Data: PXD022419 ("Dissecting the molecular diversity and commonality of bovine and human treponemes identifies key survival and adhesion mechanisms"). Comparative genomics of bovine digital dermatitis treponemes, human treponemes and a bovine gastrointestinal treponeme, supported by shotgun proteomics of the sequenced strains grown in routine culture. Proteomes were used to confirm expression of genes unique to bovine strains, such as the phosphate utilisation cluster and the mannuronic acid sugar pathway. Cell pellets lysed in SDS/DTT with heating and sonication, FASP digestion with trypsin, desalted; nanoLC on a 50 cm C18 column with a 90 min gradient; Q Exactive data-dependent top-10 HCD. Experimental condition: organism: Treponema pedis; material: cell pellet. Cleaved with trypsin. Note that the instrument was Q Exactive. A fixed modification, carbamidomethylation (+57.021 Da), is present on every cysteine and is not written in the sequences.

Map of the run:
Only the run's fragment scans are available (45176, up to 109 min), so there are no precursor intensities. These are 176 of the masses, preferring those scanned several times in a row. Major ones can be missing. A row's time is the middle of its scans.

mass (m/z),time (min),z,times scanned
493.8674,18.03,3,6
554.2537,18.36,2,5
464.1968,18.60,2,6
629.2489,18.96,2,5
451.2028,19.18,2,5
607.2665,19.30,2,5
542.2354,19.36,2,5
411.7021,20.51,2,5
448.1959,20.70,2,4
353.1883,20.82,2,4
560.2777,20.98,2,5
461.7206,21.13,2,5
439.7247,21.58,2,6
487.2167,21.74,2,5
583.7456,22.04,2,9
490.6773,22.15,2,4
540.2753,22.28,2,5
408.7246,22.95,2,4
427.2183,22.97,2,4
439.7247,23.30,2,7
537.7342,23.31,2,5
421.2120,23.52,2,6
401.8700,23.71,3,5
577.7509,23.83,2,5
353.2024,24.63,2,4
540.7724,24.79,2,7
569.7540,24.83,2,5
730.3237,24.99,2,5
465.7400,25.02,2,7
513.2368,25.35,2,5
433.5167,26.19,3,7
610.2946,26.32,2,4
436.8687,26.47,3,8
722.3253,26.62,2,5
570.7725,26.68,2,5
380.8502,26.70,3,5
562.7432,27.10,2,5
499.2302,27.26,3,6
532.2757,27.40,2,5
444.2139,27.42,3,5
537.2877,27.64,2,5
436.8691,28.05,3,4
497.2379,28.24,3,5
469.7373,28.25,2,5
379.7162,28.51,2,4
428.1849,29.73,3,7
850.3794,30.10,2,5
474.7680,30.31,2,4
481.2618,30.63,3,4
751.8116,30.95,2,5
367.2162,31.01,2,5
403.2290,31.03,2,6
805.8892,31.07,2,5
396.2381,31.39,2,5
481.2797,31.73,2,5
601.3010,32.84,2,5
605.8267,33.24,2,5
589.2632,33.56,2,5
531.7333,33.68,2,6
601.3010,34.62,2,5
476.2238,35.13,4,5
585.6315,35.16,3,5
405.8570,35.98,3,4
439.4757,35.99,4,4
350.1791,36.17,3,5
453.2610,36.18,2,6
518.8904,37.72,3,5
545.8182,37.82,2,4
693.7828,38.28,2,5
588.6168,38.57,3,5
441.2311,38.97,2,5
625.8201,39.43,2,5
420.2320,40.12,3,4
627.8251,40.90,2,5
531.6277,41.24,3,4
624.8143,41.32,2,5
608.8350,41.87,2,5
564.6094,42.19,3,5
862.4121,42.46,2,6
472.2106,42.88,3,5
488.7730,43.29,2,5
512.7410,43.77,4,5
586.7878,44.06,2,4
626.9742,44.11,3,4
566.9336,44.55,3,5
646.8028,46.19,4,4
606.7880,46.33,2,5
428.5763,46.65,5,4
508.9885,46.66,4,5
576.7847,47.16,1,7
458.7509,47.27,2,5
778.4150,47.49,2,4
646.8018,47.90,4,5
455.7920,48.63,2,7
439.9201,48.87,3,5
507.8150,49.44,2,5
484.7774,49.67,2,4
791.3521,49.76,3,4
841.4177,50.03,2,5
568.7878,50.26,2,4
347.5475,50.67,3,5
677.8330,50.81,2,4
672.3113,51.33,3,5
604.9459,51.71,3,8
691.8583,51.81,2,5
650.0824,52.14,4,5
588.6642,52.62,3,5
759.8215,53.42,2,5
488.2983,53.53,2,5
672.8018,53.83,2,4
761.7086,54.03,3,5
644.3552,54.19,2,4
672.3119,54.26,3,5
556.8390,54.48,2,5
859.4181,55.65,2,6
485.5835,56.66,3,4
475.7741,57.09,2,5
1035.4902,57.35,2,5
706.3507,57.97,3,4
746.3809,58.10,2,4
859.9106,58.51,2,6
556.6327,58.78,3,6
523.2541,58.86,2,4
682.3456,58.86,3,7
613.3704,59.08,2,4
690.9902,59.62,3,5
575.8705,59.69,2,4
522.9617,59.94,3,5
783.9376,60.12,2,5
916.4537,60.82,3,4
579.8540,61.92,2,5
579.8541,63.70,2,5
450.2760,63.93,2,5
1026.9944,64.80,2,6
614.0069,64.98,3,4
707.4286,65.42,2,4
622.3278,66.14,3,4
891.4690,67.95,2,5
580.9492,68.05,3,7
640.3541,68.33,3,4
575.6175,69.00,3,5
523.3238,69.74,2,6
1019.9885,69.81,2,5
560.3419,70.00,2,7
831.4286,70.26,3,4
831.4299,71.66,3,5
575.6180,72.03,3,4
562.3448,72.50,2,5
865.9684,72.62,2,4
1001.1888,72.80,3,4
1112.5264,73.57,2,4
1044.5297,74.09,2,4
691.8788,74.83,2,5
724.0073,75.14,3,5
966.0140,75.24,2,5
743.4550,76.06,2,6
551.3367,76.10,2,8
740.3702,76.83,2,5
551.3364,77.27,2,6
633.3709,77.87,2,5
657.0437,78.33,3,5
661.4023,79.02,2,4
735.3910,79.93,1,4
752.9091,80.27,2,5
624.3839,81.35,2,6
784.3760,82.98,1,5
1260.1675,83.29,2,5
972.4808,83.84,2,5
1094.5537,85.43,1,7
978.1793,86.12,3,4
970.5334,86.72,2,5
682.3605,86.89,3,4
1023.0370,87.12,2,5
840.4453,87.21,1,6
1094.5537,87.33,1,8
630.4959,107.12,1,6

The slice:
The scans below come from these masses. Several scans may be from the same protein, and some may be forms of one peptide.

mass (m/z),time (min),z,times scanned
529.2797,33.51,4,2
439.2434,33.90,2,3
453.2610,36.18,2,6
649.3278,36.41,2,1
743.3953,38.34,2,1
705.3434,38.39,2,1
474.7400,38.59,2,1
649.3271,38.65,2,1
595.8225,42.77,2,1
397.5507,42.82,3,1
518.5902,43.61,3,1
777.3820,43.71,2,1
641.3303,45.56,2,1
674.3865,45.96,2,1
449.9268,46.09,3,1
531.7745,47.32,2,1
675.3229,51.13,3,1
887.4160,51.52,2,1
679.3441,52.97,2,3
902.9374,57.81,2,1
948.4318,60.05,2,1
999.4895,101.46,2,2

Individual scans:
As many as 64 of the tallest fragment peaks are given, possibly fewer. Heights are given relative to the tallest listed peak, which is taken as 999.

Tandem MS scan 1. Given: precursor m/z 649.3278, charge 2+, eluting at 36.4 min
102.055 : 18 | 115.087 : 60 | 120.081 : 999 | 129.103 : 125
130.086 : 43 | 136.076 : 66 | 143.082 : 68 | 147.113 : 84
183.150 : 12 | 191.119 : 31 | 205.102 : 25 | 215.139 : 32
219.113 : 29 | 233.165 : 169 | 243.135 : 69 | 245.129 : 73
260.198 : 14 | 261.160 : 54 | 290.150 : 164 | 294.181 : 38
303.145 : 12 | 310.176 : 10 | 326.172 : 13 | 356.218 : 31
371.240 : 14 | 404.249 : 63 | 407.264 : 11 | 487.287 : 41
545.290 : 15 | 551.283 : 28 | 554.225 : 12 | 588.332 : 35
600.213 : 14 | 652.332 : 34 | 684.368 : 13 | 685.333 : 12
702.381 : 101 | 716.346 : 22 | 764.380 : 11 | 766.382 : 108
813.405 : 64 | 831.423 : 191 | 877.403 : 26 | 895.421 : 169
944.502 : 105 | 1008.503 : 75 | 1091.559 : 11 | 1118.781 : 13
Plausible peptides:
1. AAFLENTM[Oxidation]GSIK [near certain]
Annotated peaks:
102.055,immonium E
115.087,a2
120.081,immonium F
129.103,y1-H2O
130.086,y1-NH3
143.082,b2
147.113,y1
191.119,internal-AF-CO
215.139,internal-LE-CO
219.113,internal-AF
233.165,internal-FL-CO
243.135,internal-LE
260.198,y2
261.160,internal-FL
290.150,b3
404.249,y4
487.287,y5-CH4SO
551.283,y5
588.332,y6-CH4SO
652.332,y6
702.381,y7-CH4SO
766.382,y7
831.423,y8-CH4SO
877.403,y8-H2O
895.421,y8
944.502,y9-CH4SO
1008.503,y9

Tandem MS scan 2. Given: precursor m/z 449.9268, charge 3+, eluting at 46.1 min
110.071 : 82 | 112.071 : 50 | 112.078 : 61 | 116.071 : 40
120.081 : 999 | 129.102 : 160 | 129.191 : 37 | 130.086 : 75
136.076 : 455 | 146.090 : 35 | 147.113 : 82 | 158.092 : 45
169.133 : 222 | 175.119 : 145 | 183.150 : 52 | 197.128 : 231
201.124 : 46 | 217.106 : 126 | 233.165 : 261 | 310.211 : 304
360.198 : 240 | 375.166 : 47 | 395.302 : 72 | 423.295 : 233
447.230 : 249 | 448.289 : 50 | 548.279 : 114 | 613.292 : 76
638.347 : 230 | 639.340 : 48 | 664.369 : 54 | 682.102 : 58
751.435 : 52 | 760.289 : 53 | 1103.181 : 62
Plausible peptides:
1. IPVIIYTTSGGAR [near certain]
Annotated peaks:
136.076,immonium Y
158.092,y1-NH3
175.119,y1
183.150,a2
310.211,b3
360.198,y4
395.302,a4
423.295,b4
447.230,y5
548.279,y6

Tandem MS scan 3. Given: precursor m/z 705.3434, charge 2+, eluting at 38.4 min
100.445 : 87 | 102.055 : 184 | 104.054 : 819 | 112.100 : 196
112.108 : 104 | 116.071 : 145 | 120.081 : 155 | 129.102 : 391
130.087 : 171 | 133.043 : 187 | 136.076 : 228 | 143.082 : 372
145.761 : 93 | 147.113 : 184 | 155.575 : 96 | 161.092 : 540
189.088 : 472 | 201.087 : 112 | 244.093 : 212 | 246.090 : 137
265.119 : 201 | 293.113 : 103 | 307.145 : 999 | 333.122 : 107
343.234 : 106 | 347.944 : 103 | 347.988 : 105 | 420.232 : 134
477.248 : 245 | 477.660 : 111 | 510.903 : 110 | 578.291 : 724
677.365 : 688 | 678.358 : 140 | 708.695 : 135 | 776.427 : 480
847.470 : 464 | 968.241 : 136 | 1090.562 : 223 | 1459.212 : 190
Plausible peptides:
1. TSMNEAVVTGLCK [near certain]
Annotated peaks:
102.055,immonium E
104.054,immonium M
129.102,y1-H2O
130.087,y1-NH3
133.043,immonium C(cam)
147.113,y1
161.092,a2
189.088,b2
201.087,internal-EA
244.093,internal-NE
246.090,internal-MN
307.145,y2
333.122,internal-SMN
420.232,y3
477.248,y4
578.291,y5
677.365,y6
776.427,y7
847.470,y8
1090.562,y10

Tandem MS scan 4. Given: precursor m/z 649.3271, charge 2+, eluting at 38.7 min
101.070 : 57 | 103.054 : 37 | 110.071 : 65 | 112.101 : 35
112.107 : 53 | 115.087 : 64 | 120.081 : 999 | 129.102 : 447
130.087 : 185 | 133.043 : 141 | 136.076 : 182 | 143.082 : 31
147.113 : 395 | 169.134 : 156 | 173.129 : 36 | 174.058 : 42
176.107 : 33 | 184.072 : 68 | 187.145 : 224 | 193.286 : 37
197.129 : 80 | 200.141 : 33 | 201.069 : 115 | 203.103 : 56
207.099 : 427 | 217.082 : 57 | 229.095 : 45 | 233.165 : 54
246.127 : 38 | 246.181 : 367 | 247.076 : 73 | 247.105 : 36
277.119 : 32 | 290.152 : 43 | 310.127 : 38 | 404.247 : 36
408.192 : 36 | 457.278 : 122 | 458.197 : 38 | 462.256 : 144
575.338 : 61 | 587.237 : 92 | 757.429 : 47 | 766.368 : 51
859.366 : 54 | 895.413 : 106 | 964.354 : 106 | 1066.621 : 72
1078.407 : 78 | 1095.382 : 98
The same precursor as scan 1, but 2 min later. The peaks in common include that scan's b2, b3, y1, y4, y7 and y8.
Plausible peptides:
1. AAFLENTM[Oxidation]GSIK [near certain]
Annotated peaks:
115.087,a2
120.081,immonium F
129.102,y1-H2O
130.087,y1-NH3
143.082,b2
147.113,y1
290.152,b3
404.247,y4
766.368,y7
895.413,y8

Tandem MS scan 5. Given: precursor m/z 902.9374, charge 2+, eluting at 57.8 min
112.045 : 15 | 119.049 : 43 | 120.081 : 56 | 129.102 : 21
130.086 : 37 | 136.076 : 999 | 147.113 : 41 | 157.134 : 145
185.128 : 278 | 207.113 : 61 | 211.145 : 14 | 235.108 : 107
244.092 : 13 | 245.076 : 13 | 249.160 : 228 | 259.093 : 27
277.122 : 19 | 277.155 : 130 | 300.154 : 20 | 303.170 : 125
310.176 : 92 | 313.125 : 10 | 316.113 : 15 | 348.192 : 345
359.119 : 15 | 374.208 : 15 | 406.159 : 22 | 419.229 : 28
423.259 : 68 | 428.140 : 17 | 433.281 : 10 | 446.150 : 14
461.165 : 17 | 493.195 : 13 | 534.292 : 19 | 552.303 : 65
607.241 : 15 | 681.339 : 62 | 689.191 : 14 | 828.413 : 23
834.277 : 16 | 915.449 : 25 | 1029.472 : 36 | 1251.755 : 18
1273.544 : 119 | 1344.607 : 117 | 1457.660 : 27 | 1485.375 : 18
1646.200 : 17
Plausible peptides:
1. IAYLADENSFEELYK [near certain]
Annotated peaks:
120.081,immonium F
129.102,y1-H2O
130.086,y1-NH3
136.076,immonium Y
147.113,y1
157.134,a2
185.128,b2
207.113,internal-AY-CO
235.108,internal-AY
244.092,internal-EN
245.076,internal-DE
249.160,internal-YL-CO
259.093,internal-EE
277.155,internal-YL
300.154,internal-LAD
310.176,y2
316.113,internal-ADE
348.192,b3
359.119,internal-DEN
406.159,internal-FEE
419.229,internal-AYLA
423.259,y3
446.150,internal-DENS
493.195,internal-SFEE
534.292,y4-H2O
552.303,y4
681.339,y5
828.413,y6
915.449,y7
1273.544,y10
1344.607,y11

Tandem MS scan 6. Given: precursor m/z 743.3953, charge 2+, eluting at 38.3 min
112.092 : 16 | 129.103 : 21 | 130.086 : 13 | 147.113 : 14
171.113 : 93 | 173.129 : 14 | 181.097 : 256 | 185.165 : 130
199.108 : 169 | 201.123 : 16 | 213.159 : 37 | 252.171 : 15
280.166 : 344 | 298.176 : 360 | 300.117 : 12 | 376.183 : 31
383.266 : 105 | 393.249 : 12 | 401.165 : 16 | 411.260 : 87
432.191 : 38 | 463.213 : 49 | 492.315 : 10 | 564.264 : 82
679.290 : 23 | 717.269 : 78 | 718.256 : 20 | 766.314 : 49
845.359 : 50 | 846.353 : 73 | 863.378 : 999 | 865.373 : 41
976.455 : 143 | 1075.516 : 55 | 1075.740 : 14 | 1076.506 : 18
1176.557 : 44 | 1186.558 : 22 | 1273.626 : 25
Plausible peptides:
1. IVPTVIPSDTSNDK [near certain]
Annotated peaks:
129.103,y1-H2O
130.086,y1-NH3
147.113,y1
171.113,internal-PT-CO
173.129,internal-TV-CO
181.097,internal-PT-H2O
185.165,a2
199.108,internal-PT
201.123,internal-TV
213.159,b2
280.166,internal-VPT-H2O
298.176,internal-VPT
300.117,internal-PSD
376.183,y3
383.266,a4
393.249,b4-H2O
401.165,internal-PSDT
411.260,b4
432.191,y8^2
463.213,y4
492.315,b5-H2O
564.264,y5
679.290,y6
766.314,y7
845.359,y8-H2O
846.353,y8-NH3
863.378,y8
976.455,y9
1075.516,y10
1176.557,y11
1273.626,y12

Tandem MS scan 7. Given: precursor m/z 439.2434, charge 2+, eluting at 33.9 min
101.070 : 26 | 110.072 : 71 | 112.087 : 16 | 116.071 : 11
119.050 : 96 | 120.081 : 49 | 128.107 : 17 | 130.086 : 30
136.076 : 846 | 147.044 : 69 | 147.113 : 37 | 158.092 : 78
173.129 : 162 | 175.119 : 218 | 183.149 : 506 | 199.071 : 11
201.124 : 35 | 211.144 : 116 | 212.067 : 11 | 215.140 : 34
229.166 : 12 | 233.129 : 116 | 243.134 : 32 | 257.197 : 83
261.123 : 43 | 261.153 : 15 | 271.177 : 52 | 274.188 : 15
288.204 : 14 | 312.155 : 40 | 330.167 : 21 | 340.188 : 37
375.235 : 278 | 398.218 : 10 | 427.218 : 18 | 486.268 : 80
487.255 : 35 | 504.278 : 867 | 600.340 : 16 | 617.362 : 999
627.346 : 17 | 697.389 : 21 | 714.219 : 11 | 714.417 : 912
Plausible peptides:
1. YPIESLR [near certain]
Annotated peaks:
112.087,immonium R-NH3
136.076,immonium Y
158.092,y1-NH3
173.129,internal-SL-CO
175.119,y1
183.149,internal-PI-CO
201.124,internal-SL
211.144,internal-PI
215.140,internal-IE-CO
233.129,a2
243.134,internal-IE
261.123,b2
271.177,y2-NH3
288.204,y2
312.155,internal-IES-H2O
330.167,internal-IES
340.188,internal-PIE
375.235,y3
427.218,internal-PIES
486.268,y4-H2O
487.255,y4-NH3
504.278,y4
600.340,y5-NH3
617.362,y5
697.389,y6-NH3
714.417,y6

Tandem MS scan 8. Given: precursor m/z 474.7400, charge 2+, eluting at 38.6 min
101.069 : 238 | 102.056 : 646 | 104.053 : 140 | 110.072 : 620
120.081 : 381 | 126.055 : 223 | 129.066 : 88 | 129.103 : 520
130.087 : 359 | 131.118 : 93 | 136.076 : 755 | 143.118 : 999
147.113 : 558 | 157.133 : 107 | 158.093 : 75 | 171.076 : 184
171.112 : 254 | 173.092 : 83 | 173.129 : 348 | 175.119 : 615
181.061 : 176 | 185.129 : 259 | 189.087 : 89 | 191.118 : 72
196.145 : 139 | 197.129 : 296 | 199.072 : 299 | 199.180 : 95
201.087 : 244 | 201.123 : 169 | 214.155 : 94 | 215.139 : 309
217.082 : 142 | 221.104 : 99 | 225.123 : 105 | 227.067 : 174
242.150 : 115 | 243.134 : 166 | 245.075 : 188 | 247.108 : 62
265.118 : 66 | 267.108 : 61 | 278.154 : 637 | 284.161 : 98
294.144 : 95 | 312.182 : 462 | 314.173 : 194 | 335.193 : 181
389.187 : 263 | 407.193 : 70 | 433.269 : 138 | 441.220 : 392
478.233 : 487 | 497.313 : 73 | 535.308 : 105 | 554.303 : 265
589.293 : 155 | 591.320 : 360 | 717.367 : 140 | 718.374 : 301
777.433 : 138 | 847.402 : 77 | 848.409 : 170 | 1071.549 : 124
Plausible peptides:
1. EDIIAEMK [near certain]
Annotated peaks:
102.056,a1
104.053,immonium M
129.103,y1-H2O
130.087,y1-NH3
147.113,y1
217.082,a2
227.067,b2-H2O
245.075,b2
278.154,y2
314.173,internal-IAE
389.187,y3-H2O
407.193,y3
478.233,y4
591.320,y5

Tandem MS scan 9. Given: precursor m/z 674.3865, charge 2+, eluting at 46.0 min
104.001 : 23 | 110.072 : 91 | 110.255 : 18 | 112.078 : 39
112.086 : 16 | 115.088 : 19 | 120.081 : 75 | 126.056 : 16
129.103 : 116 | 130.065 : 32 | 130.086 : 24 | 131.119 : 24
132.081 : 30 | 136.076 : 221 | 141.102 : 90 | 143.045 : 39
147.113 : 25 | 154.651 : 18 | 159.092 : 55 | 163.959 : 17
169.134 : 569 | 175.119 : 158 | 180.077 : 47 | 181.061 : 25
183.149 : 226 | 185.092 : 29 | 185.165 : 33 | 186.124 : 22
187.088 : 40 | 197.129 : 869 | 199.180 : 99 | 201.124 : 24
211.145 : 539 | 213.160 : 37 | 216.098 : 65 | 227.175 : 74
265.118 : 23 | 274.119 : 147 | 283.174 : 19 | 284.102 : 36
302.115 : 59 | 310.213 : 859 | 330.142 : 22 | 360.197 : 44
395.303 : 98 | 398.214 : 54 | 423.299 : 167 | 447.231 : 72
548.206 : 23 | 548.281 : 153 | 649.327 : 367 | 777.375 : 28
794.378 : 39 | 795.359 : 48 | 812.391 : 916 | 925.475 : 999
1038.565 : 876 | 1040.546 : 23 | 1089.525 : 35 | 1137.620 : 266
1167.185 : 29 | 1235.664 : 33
Same neutral mass as scan 2, in a different charge state and at about the same time. Recurring here: that scan's b3, b4, y1, y4, y5 and y6.
Plausible peptides:
1. IPVIIYTTSGGAR [near certain]
Annotated peaks:
112.086,immonium R-NH3
136.076,immonium Y
169.134,internal-PV-CO
175.119,y1
183.149,a2
185.165,internal-VI-CO
197.129,internal-PV
199.180,internal-II-CO
211.145,b2
213.160,internal-VI
227.175,internal-II
265.118,internal-YT
310.213,b3
360.197,y4
395.303,a4
423.299,b4
447.231,y5
548.281,y6
649.327,y7
794.378,y8-H2O
795.359,y8-NH3
812.391,y8
925.475,y9
1038.565,y10
1137.620,y11

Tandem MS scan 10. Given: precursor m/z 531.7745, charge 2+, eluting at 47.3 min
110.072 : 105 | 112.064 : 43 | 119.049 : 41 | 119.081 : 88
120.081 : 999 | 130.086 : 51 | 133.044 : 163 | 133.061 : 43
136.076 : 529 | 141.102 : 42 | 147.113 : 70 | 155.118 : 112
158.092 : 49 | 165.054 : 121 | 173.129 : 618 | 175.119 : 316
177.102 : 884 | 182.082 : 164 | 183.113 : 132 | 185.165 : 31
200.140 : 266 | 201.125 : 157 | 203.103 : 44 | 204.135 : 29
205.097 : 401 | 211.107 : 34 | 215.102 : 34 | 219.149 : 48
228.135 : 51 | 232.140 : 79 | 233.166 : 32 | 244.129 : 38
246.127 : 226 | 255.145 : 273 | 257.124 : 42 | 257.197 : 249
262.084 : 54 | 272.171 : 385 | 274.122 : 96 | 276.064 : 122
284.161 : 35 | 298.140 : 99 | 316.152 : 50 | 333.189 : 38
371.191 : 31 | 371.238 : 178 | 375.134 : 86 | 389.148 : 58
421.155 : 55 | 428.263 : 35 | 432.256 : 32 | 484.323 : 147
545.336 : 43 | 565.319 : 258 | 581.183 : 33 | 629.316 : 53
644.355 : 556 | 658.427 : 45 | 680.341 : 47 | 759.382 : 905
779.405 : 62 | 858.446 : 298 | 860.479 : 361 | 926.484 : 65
Plausible peptides:
1. GFVDCIVPR [near certain]
Annotated peaks:
120.081,immonium F
133.044,immonium C(cam)
158.092,y1-NH3
175.119,y1
177.102,a2
205.097,b2
215.102,internal-VD
246.127,internal-CI-CO
255.145,y2-NH3
272.171,y2
274.122,internal-CI
276.064,internal-DC
371.191,y6-H2O^2
371.238,y3
375.134,internal-VDC
389.148,internal-DCI
484.323,y4
644.355,y5
759.382,y6
858.446,y7

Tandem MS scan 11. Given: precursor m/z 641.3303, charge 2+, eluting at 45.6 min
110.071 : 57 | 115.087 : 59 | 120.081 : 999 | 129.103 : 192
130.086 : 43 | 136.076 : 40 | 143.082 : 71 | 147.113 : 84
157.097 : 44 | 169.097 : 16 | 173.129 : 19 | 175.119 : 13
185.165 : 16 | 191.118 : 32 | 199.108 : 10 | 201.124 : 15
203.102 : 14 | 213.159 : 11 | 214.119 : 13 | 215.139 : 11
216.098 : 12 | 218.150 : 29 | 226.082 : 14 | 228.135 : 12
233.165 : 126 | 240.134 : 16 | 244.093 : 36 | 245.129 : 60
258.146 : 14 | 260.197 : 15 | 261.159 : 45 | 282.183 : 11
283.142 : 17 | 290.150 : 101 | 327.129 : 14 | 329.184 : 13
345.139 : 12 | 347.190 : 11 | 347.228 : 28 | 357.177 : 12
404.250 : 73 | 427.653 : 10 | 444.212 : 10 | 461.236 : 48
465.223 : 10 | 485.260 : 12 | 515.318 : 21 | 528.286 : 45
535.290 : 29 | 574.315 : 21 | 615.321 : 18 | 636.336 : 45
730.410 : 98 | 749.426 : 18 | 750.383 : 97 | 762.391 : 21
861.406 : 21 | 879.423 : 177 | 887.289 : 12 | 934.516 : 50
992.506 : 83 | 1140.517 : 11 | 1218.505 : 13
Against scan 4, this peptide measures about 15.99 Da lighter. Shared peaks include that scan's b2, b3, y1 and y4. Moved by the same mass: that scan's y7 to 750.383, y8 to 879.423.
Plausible peptides:
1. AAFLENTMGSIK [near certain]
Annotated peaks:
115.087,a2
120.081,immonium F
129.103,y1-H2O
130.086,y1-NH3
143.082,b2
147.113,y1
173.129,internal-SI-CO
201.124,internal-SI
216.098,internal-NT
226.082,internal-EN-H2O
233.165,internal-FL-CO
244.093,internal-EN
260.197,y2
261.159,internal-FL
290.150,b3
327.129,internal-ENT-H2O
345.139,internal-ENT
347.228,y3
357.177,internal-LEN
404.250,y4
535.290,y5
636.336,y6
750.383,y7
861.406,y8-H2O
879.423,y8
992.506,y9
Probable second peptide in the scan: GVTVIHAAAGGVGVGVINEAK, charge 3, m/z 640.36; its peaks: b2 157.097, y2 218.150, b3 258.146, y3 347.190, y4 461.236, y5 574.315, y7 730.410, b8 749.426, b11 934.516

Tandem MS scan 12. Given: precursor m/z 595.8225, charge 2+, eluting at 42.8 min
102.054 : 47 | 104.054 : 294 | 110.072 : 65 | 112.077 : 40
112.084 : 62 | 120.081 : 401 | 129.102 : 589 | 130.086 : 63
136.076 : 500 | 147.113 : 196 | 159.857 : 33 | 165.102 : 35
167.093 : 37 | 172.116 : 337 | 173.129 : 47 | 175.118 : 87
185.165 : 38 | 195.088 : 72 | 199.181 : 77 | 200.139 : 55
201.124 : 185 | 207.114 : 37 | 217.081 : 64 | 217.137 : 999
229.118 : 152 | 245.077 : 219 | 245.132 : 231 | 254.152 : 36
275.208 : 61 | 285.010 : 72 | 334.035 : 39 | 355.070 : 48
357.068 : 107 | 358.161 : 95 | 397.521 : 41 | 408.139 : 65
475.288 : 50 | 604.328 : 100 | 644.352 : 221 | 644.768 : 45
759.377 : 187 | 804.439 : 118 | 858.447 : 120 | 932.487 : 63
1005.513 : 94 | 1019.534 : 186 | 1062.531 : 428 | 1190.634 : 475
Compared with scan 10, the neutral mass is about 128.10 Da heavier. Shared peaks include scan 10's y1, y5, y6 and y7.
Plausible peptides:
1. KGFVDCIVPR [near certain]
Annotated peaks:
120.081,immonium F
175.118,y1
644.352,y5
759.377,y6
858.447,y7
1005.513,y8
1062.531,y9
1190.634,precursor
Probable second peptide in the scan: MLIDEYSQSIEEAKK, charge 3, m/z 595.30; its peaks: y1 147.113, b2 245.132, y2 275.208, y4 475.288, y5 604.328, y7 804.439, y9 1019.534

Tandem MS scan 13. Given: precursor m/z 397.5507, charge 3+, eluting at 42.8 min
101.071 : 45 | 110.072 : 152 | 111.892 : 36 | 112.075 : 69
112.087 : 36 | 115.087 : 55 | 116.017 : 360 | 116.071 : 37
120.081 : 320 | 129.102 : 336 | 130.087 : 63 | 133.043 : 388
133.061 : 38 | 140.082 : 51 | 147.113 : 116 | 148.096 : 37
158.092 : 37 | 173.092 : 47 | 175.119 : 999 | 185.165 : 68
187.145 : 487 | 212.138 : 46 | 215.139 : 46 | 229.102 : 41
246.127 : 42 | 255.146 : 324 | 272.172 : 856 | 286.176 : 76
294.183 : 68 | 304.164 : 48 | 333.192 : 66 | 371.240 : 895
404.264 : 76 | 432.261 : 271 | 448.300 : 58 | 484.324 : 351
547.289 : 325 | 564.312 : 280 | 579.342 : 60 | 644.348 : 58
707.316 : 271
Compared with scan 10, this peptide measures about 128.10 Da heavier. The peaks in common include that scan's y1, y2, y3 and y4. Moved by the same mass: that scan's b2 to 333.192 (b3 here).
Plausible peptides:
1. KGFVDCIVPR [near certain]
Annotated peaks:
112.087,immonium R-NH3
120.081,immonium F
133.043,immonium C(cam)
158.092,y1-NH3
175.119,y1
255.146,y2-NH3
272.172,y2
304.164,internal-GFV
333.192,b3
371.240,y3
404.264,a4
432.261,b4
484.324,y4
547.289,b5
707.316,b6

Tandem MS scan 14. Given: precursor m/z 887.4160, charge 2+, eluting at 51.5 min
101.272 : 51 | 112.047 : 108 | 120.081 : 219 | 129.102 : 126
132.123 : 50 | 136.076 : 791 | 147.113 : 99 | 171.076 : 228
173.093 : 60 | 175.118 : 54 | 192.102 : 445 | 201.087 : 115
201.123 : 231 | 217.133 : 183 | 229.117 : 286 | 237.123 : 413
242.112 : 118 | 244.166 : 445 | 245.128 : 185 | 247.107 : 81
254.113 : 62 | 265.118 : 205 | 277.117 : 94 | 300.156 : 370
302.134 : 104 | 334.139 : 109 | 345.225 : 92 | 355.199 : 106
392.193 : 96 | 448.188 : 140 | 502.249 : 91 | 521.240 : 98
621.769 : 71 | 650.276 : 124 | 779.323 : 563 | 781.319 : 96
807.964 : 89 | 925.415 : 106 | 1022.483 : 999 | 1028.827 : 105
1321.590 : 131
Plausible peptides: no reliable match

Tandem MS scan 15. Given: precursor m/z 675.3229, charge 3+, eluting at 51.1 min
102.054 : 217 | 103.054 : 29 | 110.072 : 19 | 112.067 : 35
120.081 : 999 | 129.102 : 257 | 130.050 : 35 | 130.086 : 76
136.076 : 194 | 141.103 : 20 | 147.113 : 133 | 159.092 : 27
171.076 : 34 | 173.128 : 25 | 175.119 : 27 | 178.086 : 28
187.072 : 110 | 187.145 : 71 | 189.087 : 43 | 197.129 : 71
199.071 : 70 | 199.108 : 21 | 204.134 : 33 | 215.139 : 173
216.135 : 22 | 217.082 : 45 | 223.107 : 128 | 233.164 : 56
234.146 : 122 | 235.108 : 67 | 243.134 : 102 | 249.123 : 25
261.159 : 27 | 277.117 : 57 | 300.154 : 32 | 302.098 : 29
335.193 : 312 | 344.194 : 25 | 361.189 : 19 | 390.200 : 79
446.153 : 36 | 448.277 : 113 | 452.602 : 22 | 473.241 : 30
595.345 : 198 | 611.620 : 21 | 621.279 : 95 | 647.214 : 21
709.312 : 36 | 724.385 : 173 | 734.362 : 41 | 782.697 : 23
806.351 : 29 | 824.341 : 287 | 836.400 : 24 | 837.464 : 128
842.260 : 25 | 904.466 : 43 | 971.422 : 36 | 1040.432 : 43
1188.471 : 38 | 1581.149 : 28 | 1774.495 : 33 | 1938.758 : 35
Plausible peptides:
1. KSYGSGEDFSELEFITSK [near certain]
Annotated peaks:
102.054,immonium E
120.081,immonium F
129.102,y1-H2O
130.086,y1-NH3
136.076,immonium Y
147.113,y1
159.092,y3-H2O^2
171.076,internal-TS-H2O
187.072,internal-GE
187.145,internal-IT-CO
189.087,internal-TS
197.129,internal-IT-H2O
199.071,internal-SE-H2O
199.108,b2-NH3
215.139,internal-IT
216.135,b2
217.082,internal-SE
233.164,internal-FI-CO
234.146,y2
235.108,internal-FS
243.134,internal-EL
249.123,internal-EF-CO
261.159,internal-FI
277.117,internal-EF
302.098,internal-GED
335.193,y3
361.189,b3-H2O
390.200,internal-LEF
448.277,y4
595.345,y5
709.312,b7
724.385,y6
824.341,b8
837.464,y7
971.422,b9
1040.432,b10-H2O

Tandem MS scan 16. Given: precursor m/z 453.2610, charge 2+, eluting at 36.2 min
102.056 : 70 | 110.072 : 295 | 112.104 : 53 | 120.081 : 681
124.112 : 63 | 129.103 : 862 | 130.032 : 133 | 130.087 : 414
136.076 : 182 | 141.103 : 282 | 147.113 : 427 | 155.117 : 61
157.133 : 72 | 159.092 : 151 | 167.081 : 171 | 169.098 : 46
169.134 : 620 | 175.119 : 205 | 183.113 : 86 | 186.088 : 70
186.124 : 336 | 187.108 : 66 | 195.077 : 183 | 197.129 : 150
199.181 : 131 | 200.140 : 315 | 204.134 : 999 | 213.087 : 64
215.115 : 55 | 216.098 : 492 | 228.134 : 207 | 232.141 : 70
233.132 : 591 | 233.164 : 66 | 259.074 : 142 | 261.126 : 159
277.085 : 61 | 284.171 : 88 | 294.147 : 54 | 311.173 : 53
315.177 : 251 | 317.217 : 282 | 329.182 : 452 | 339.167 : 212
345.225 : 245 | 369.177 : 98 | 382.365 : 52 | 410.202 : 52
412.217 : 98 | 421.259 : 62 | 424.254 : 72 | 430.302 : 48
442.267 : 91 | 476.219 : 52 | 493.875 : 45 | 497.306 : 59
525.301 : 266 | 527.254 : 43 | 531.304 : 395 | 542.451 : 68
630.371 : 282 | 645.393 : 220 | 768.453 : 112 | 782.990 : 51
Plausible peptides:
1. M[Oxidation]LTNLIGK [near certain]
Annotated peaks:
129.103,y1-H2O
130.087,y1-NH3
147.113,y1
186.124,y2-H2O
187.108,y2-NH3
197.129,b2-CH4SO
204.134,y2
233.132,a2
261.126,b2
311.173,internal-LTN-H2O
317.217,y3
329.182,internal-LTN
412.217,b4-CH4SO
421.259,precursor-CH4SO^2
430.302,y4
442.267,internal-LTNL
476.219,b4
525.301,b5-CH4SO
645.393,y6

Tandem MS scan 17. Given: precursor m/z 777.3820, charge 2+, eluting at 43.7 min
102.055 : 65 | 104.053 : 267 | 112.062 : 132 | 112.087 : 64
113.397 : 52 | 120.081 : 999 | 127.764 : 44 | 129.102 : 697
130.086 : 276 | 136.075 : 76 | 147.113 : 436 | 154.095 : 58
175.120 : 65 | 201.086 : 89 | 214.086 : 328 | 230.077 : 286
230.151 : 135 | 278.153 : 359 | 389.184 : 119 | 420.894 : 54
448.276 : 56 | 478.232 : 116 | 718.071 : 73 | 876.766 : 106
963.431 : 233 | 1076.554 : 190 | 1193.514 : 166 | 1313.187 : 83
Relative to scan 8, this peptide measures about 605.28 Da heavier. The peaks in common include that scan's y1, y2 and y4.
Plausible peptides:
1. GGDFTKEDIIAEMK [very likely]
Annotated peaks:
102.055,immonium E
104.053,immonium M
120.081,immonium F
129.102,y1-H2O
130.086,y1-NH3
147.113,y1
201.086,internal-AE
230.077,b3
230.151,internal-TK
278.153,y2
389.184,y3-H2O
478.232,y4
963.431,b9
1076.554,y9

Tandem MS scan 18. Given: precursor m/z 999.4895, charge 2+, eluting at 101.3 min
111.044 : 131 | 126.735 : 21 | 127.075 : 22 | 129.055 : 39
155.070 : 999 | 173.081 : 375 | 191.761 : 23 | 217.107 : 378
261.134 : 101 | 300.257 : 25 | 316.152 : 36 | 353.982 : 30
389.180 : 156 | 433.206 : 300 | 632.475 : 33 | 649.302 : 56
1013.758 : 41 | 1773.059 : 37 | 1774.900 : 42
Plausible peptides: no confident match

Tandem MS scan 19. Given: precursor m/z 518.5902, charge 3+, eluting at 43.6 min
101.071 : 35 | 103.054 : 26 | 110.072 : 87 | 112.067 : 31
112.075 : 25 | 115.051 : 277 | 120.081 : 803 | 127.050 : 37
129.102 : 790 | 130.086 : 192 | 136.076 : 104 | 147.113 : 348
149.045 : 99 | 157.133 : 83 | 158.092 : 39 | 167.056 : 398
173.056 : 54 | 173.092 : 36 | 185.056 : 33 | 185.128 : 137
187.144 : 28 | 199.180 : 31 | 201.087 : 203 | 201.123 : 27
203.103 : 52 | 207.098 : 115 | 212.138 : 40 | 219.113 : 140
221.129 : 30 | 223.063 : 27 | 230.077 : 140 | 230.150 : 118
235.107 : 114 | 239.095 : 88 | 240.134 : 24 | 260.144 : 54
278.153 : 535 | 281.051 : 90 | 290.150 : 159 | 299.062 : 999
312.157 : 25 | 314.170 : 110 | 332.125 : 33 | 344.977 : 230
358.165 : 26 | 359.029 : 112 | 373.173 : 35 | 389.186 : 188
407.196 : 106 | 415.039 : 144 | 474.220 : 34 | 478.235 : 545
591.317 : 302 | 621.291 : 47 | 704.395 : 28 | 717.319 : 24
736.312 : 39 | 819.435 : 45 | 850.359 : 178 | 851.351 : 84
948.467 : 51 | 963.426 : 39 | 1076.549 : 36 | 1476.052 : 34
The same neutral mass as scan 17, at another charge and at about the same time. Recurring here: scan 17's b3, y1, y2, y4 and y9.
Plausible peptides:
1. GGDFTKEDIIAEMK [near certain]
Annotated peaks:
115.051,b2
120.081,immonium F
129.102,y1-H2O
130.086,y1-NH3
147.113,y1
157.133,internal-IA-CO
173.056,internal-GD
173.092,internal-AE-CO
185.128,internal-IA
201.087,internal-AE
212.138,internal-TK-H2O
230.077,b3
230.150,internal-TK
260.144,y2-H2O
278.153,y2
314.170,internal-IAE
332.125,internal-AEM
373.173,internal-KED
389.186,y3-H2O
407.196,y3
474.220,internal-TKED
478.235,y4
591.317,y5
704.395,y6
717.319,b7-H2O
819.435,y7
850.359,b8
948.467,y8
1076.549,y9

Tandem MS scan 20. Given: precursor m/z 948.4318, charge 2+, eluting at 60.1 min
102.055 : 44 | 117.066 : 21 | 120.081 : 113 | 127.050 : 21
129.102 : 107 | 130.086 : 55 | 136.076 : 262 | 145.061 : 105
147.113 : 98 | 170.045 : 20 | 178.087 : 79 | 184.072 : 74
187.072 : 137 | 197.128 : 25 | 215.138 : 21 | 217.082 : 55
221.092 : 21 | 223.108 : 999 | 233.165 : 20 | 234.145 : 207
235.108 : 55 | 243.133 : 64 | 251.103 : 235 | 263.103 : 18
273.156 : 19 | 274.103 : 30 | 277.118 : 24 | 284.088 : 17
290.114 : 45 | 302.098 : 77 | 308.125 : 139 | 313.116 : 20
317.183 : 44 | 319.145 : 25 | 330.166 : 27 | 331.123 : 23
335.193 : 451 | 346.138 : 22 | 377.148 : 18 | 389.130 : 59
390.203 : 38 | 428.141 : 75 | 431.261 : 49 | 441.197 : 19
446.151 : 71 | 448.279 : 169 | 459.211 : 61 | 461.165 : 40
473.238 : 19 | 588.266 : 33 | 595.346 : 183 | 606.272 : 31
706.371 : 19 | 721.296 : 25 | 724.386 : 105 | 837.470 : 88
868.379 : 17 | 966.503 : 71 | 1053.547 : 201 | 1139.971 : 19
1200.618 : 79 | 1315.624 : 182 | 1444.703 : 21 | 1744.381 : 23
Compared with scan 15, this peptide measures about 128.10 Da lighter. The peaks in common include that scan's y1, y2, y3, y4, y5, y6 and y7.
Plausible peptides:
1. SYGSGEDFSELEFITSK [near certain]
Annotated peaks:
102.055,immonium E
117.066,internal-GS-CO
120.081,immonium F
127.050,internal-GS-H2O
129.102,y1-H2O
130.086,y1-NH3
136.076,immonium Y
145.061,internal-GS
147.113,y1
187.072,internal-GE
197.128,internal-IT-H2O
215.138,internal-IT
217.082,internal-SE
221.092,internal-YG
223.108,a2
234.145,y2
235.108,internal-FS
243.133,internal-EL
251.103,b2
263.103,internal-DF
274.103,internal-SGE
277.118,internal-EF
284.088,internal-GED-H2O
290.114,b3-H2O
302.098,internal-GED
308.125,b3
317.183,y3-H2O
330.166,internal-SEL
331.123,internal-GSGE
335.193,y3
377.148,b4-H2O
389.130,internal-SGED
390.203,internal-LEF
448.279,y4
459.211,internal-SELE
595.346,y5
706.371,y6-H2O
724.386,y6
837.470,y7
966.503,y8
1053.547,y9
1200.618,y10
1315.624,y11
1444.703,y12

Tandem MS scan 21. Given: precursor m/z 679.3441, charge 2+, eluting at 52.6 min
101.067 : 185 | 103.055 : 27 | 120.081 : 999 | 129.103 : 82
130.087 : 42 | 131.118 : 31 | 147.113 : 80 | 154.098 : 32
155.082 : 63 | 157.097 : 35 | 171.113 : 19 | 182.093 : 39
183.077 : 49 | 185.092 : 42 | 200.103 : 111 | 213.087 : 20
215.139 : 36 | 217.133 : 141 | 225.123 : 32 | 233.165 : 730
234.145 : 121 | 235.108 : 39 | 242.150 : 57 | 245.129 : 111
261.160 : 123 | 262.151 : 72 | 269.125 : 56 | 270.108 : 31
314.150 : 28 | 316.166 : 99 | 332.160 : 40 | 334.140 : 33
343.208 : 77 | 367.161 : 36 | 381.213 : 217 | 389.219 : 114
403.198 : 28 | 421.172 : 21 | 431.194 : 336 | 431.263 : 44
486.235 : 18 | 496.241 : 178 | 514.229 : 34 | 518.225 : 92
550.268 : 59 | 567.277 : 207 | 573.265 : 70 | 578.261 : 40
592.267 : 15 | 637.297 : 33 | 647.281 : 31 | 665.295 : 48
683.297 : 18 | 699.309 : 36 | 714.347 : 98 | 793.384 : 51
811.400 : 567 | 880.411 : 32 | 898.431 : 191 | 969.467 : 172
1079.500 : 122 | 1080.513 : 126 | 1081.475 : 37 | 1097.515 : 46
Plausible peptides:
1. FIQASPFADFSK [near certain]
Annotated peaks:
120.081,immonium F
129.103,y1-H2O
130.087,y1-NH3
147.113,y1
157.097,internal-SP-CO
185.092,internal-SP
200.103,internal-QA
217.133,internal-PF-CO
233.165,a2
234.145,y2
235.108,internal-FS
242.150,internal-IQ
245.129,internal-PF
261.160,b2
314.150,internal-SPF-H2O
316.166,internal-PFA
332.160,internal-SPF
334.140,internal-FAD
381.213,y3
389.219,b3
403.198,internal-ASPF
421.172,internal-ADFS
431.194,internal-PFAD
496.241,y4
567.277,y5
578.261,internal-PFADF
665.295,internal-PFADFS
714.347,y6
793.384,y7-H2O
811.400,y7
898.431,y8
969.467,y9

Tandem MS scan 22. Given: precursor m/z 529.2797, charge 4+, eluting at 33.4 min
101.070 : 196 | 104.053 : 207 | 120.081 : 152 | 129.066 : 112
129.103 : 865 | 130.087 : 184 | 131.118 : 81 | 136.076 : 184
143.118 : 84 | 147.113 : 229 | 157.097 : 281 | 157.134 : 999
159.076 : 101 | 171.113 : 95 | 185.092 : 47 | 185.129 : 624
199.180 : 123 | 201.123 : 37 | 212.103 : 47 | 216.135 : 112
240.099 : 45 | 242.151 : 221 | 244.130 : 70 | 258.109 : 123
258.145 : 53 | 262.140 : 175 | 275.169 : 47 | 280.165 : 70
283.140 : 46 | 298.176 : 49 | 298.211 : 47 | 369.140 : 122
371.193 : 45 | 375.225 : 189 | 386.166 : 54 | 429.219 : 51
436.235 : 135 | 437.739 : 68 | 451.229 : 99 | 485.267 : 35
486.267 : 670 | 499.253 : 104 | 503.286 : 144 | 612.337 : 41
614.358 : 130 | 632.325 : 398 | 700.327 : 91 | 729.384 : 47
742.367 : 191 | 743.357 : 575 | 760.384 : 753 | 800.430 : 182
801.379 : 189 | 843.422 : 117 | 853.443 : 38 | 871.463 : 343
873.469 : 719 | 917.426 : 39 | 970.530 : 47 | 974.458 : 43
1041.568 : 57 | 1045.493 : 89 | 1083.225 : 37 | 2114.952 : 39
Plausible peptides:
1. VGASDSKPSLMAVAADKPNAGK [near certain]
Annotated peaks:
104.053,immonium M
129.103,a2
130.087,y1-NH3
147.113,y1
157.097,b2
242.151,internal-AVA
258.109,internal-AAD
258.145,y3-NH3
275.169,y3
280.165,internal-PSL-H2O
283.140,internal-PNA
298.176,internal-PSL
429.219,internal-PSLM
436.235,y9^2
486.267,y5
614.358,y6
729.384,y7
742.367,b8
800.430,y8
853.443,y9-H2O
871.463,y9
970.530,y10
1041.568,y11
Probable second peptide in the scan: ALIQEQLDK, charge 2, m/z 529.30; its peaks: b2 185.129, y2 262.140, b3 298.211, y3 375.225, y4 503.286, y5 632.325, y6 760.384, y7 873.469

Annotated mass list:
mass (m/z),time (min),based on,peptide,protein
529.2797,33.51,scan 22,VGASDSKPSLMAVAADKPNAGK,hbpB
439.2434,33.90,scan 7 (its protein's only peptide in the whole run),YPIESLR,Oligopeptidase F (A0AA87NN43) (rests on one peptide)
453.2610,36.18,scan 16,M[Oxidation]LTNLIGK,hbpB
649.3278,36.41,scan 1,AAFLENTM[Oxidation]GSIK,hbpB
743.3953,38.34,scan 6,IVPTVIPSDTSNDK,hbpB
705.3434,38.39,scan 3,TSMNEAVVTGLCK,accD
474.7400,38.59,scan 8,EDIIAEMK,hbpB
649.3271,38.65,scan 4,AAFLENTM[Oxidation]GSIK,hbpB
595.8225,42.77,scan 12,KGFVDCIVPR,accD
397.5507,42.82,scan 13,KGFVDCIVPR,accD
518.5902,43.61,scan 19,GGDFTKEDIIAEMK,hbpB
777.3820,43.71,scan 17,GGDFTKEDIIAEMK,hbpB
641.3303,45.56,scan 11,AAFLENTMGSIK,hbpB
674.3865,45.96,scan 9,IPVIIYTTSGGAR,accD
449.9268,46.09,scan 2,IPVIIYTTSGGAR,accD
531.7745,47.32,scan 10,GFVDCIVPR,accD
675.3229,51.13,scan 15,KSYGSGEDFSELEFITSK,hbpB
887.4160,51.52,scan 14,unassigned,-
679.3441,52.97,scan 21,FIQASPFADFSK,hbpB
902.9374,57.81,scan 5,IAYLADENSFEELYK,accD
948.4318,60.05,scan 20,SYGSGEDFSELEFITSK,hbpB
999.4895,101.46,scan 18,unassigned,-

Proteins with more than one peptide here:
- Scans 1, 4, 6, 8, 11, 15, 16, 17, 19, 20, 21 and 22: 9 peptides of Hemin-binding protein B (hbpB, S5ZS42, Treponema pedis). These scans cover residues 194-205, 210-221, 257-288, 310-331, 363-376 and 388-395 of its 395 residues.
- Scans 2, 3, 5, 9, 10, 12 and 13: 5 peptides of Acetyl-coenzyme A carboxylase carboxyl transferase subunit beta (accD, S6A8V7, Treponema pedis). These scans cover residues 37-51, 75-87, 127-139 and 227-236 of its 263 residues.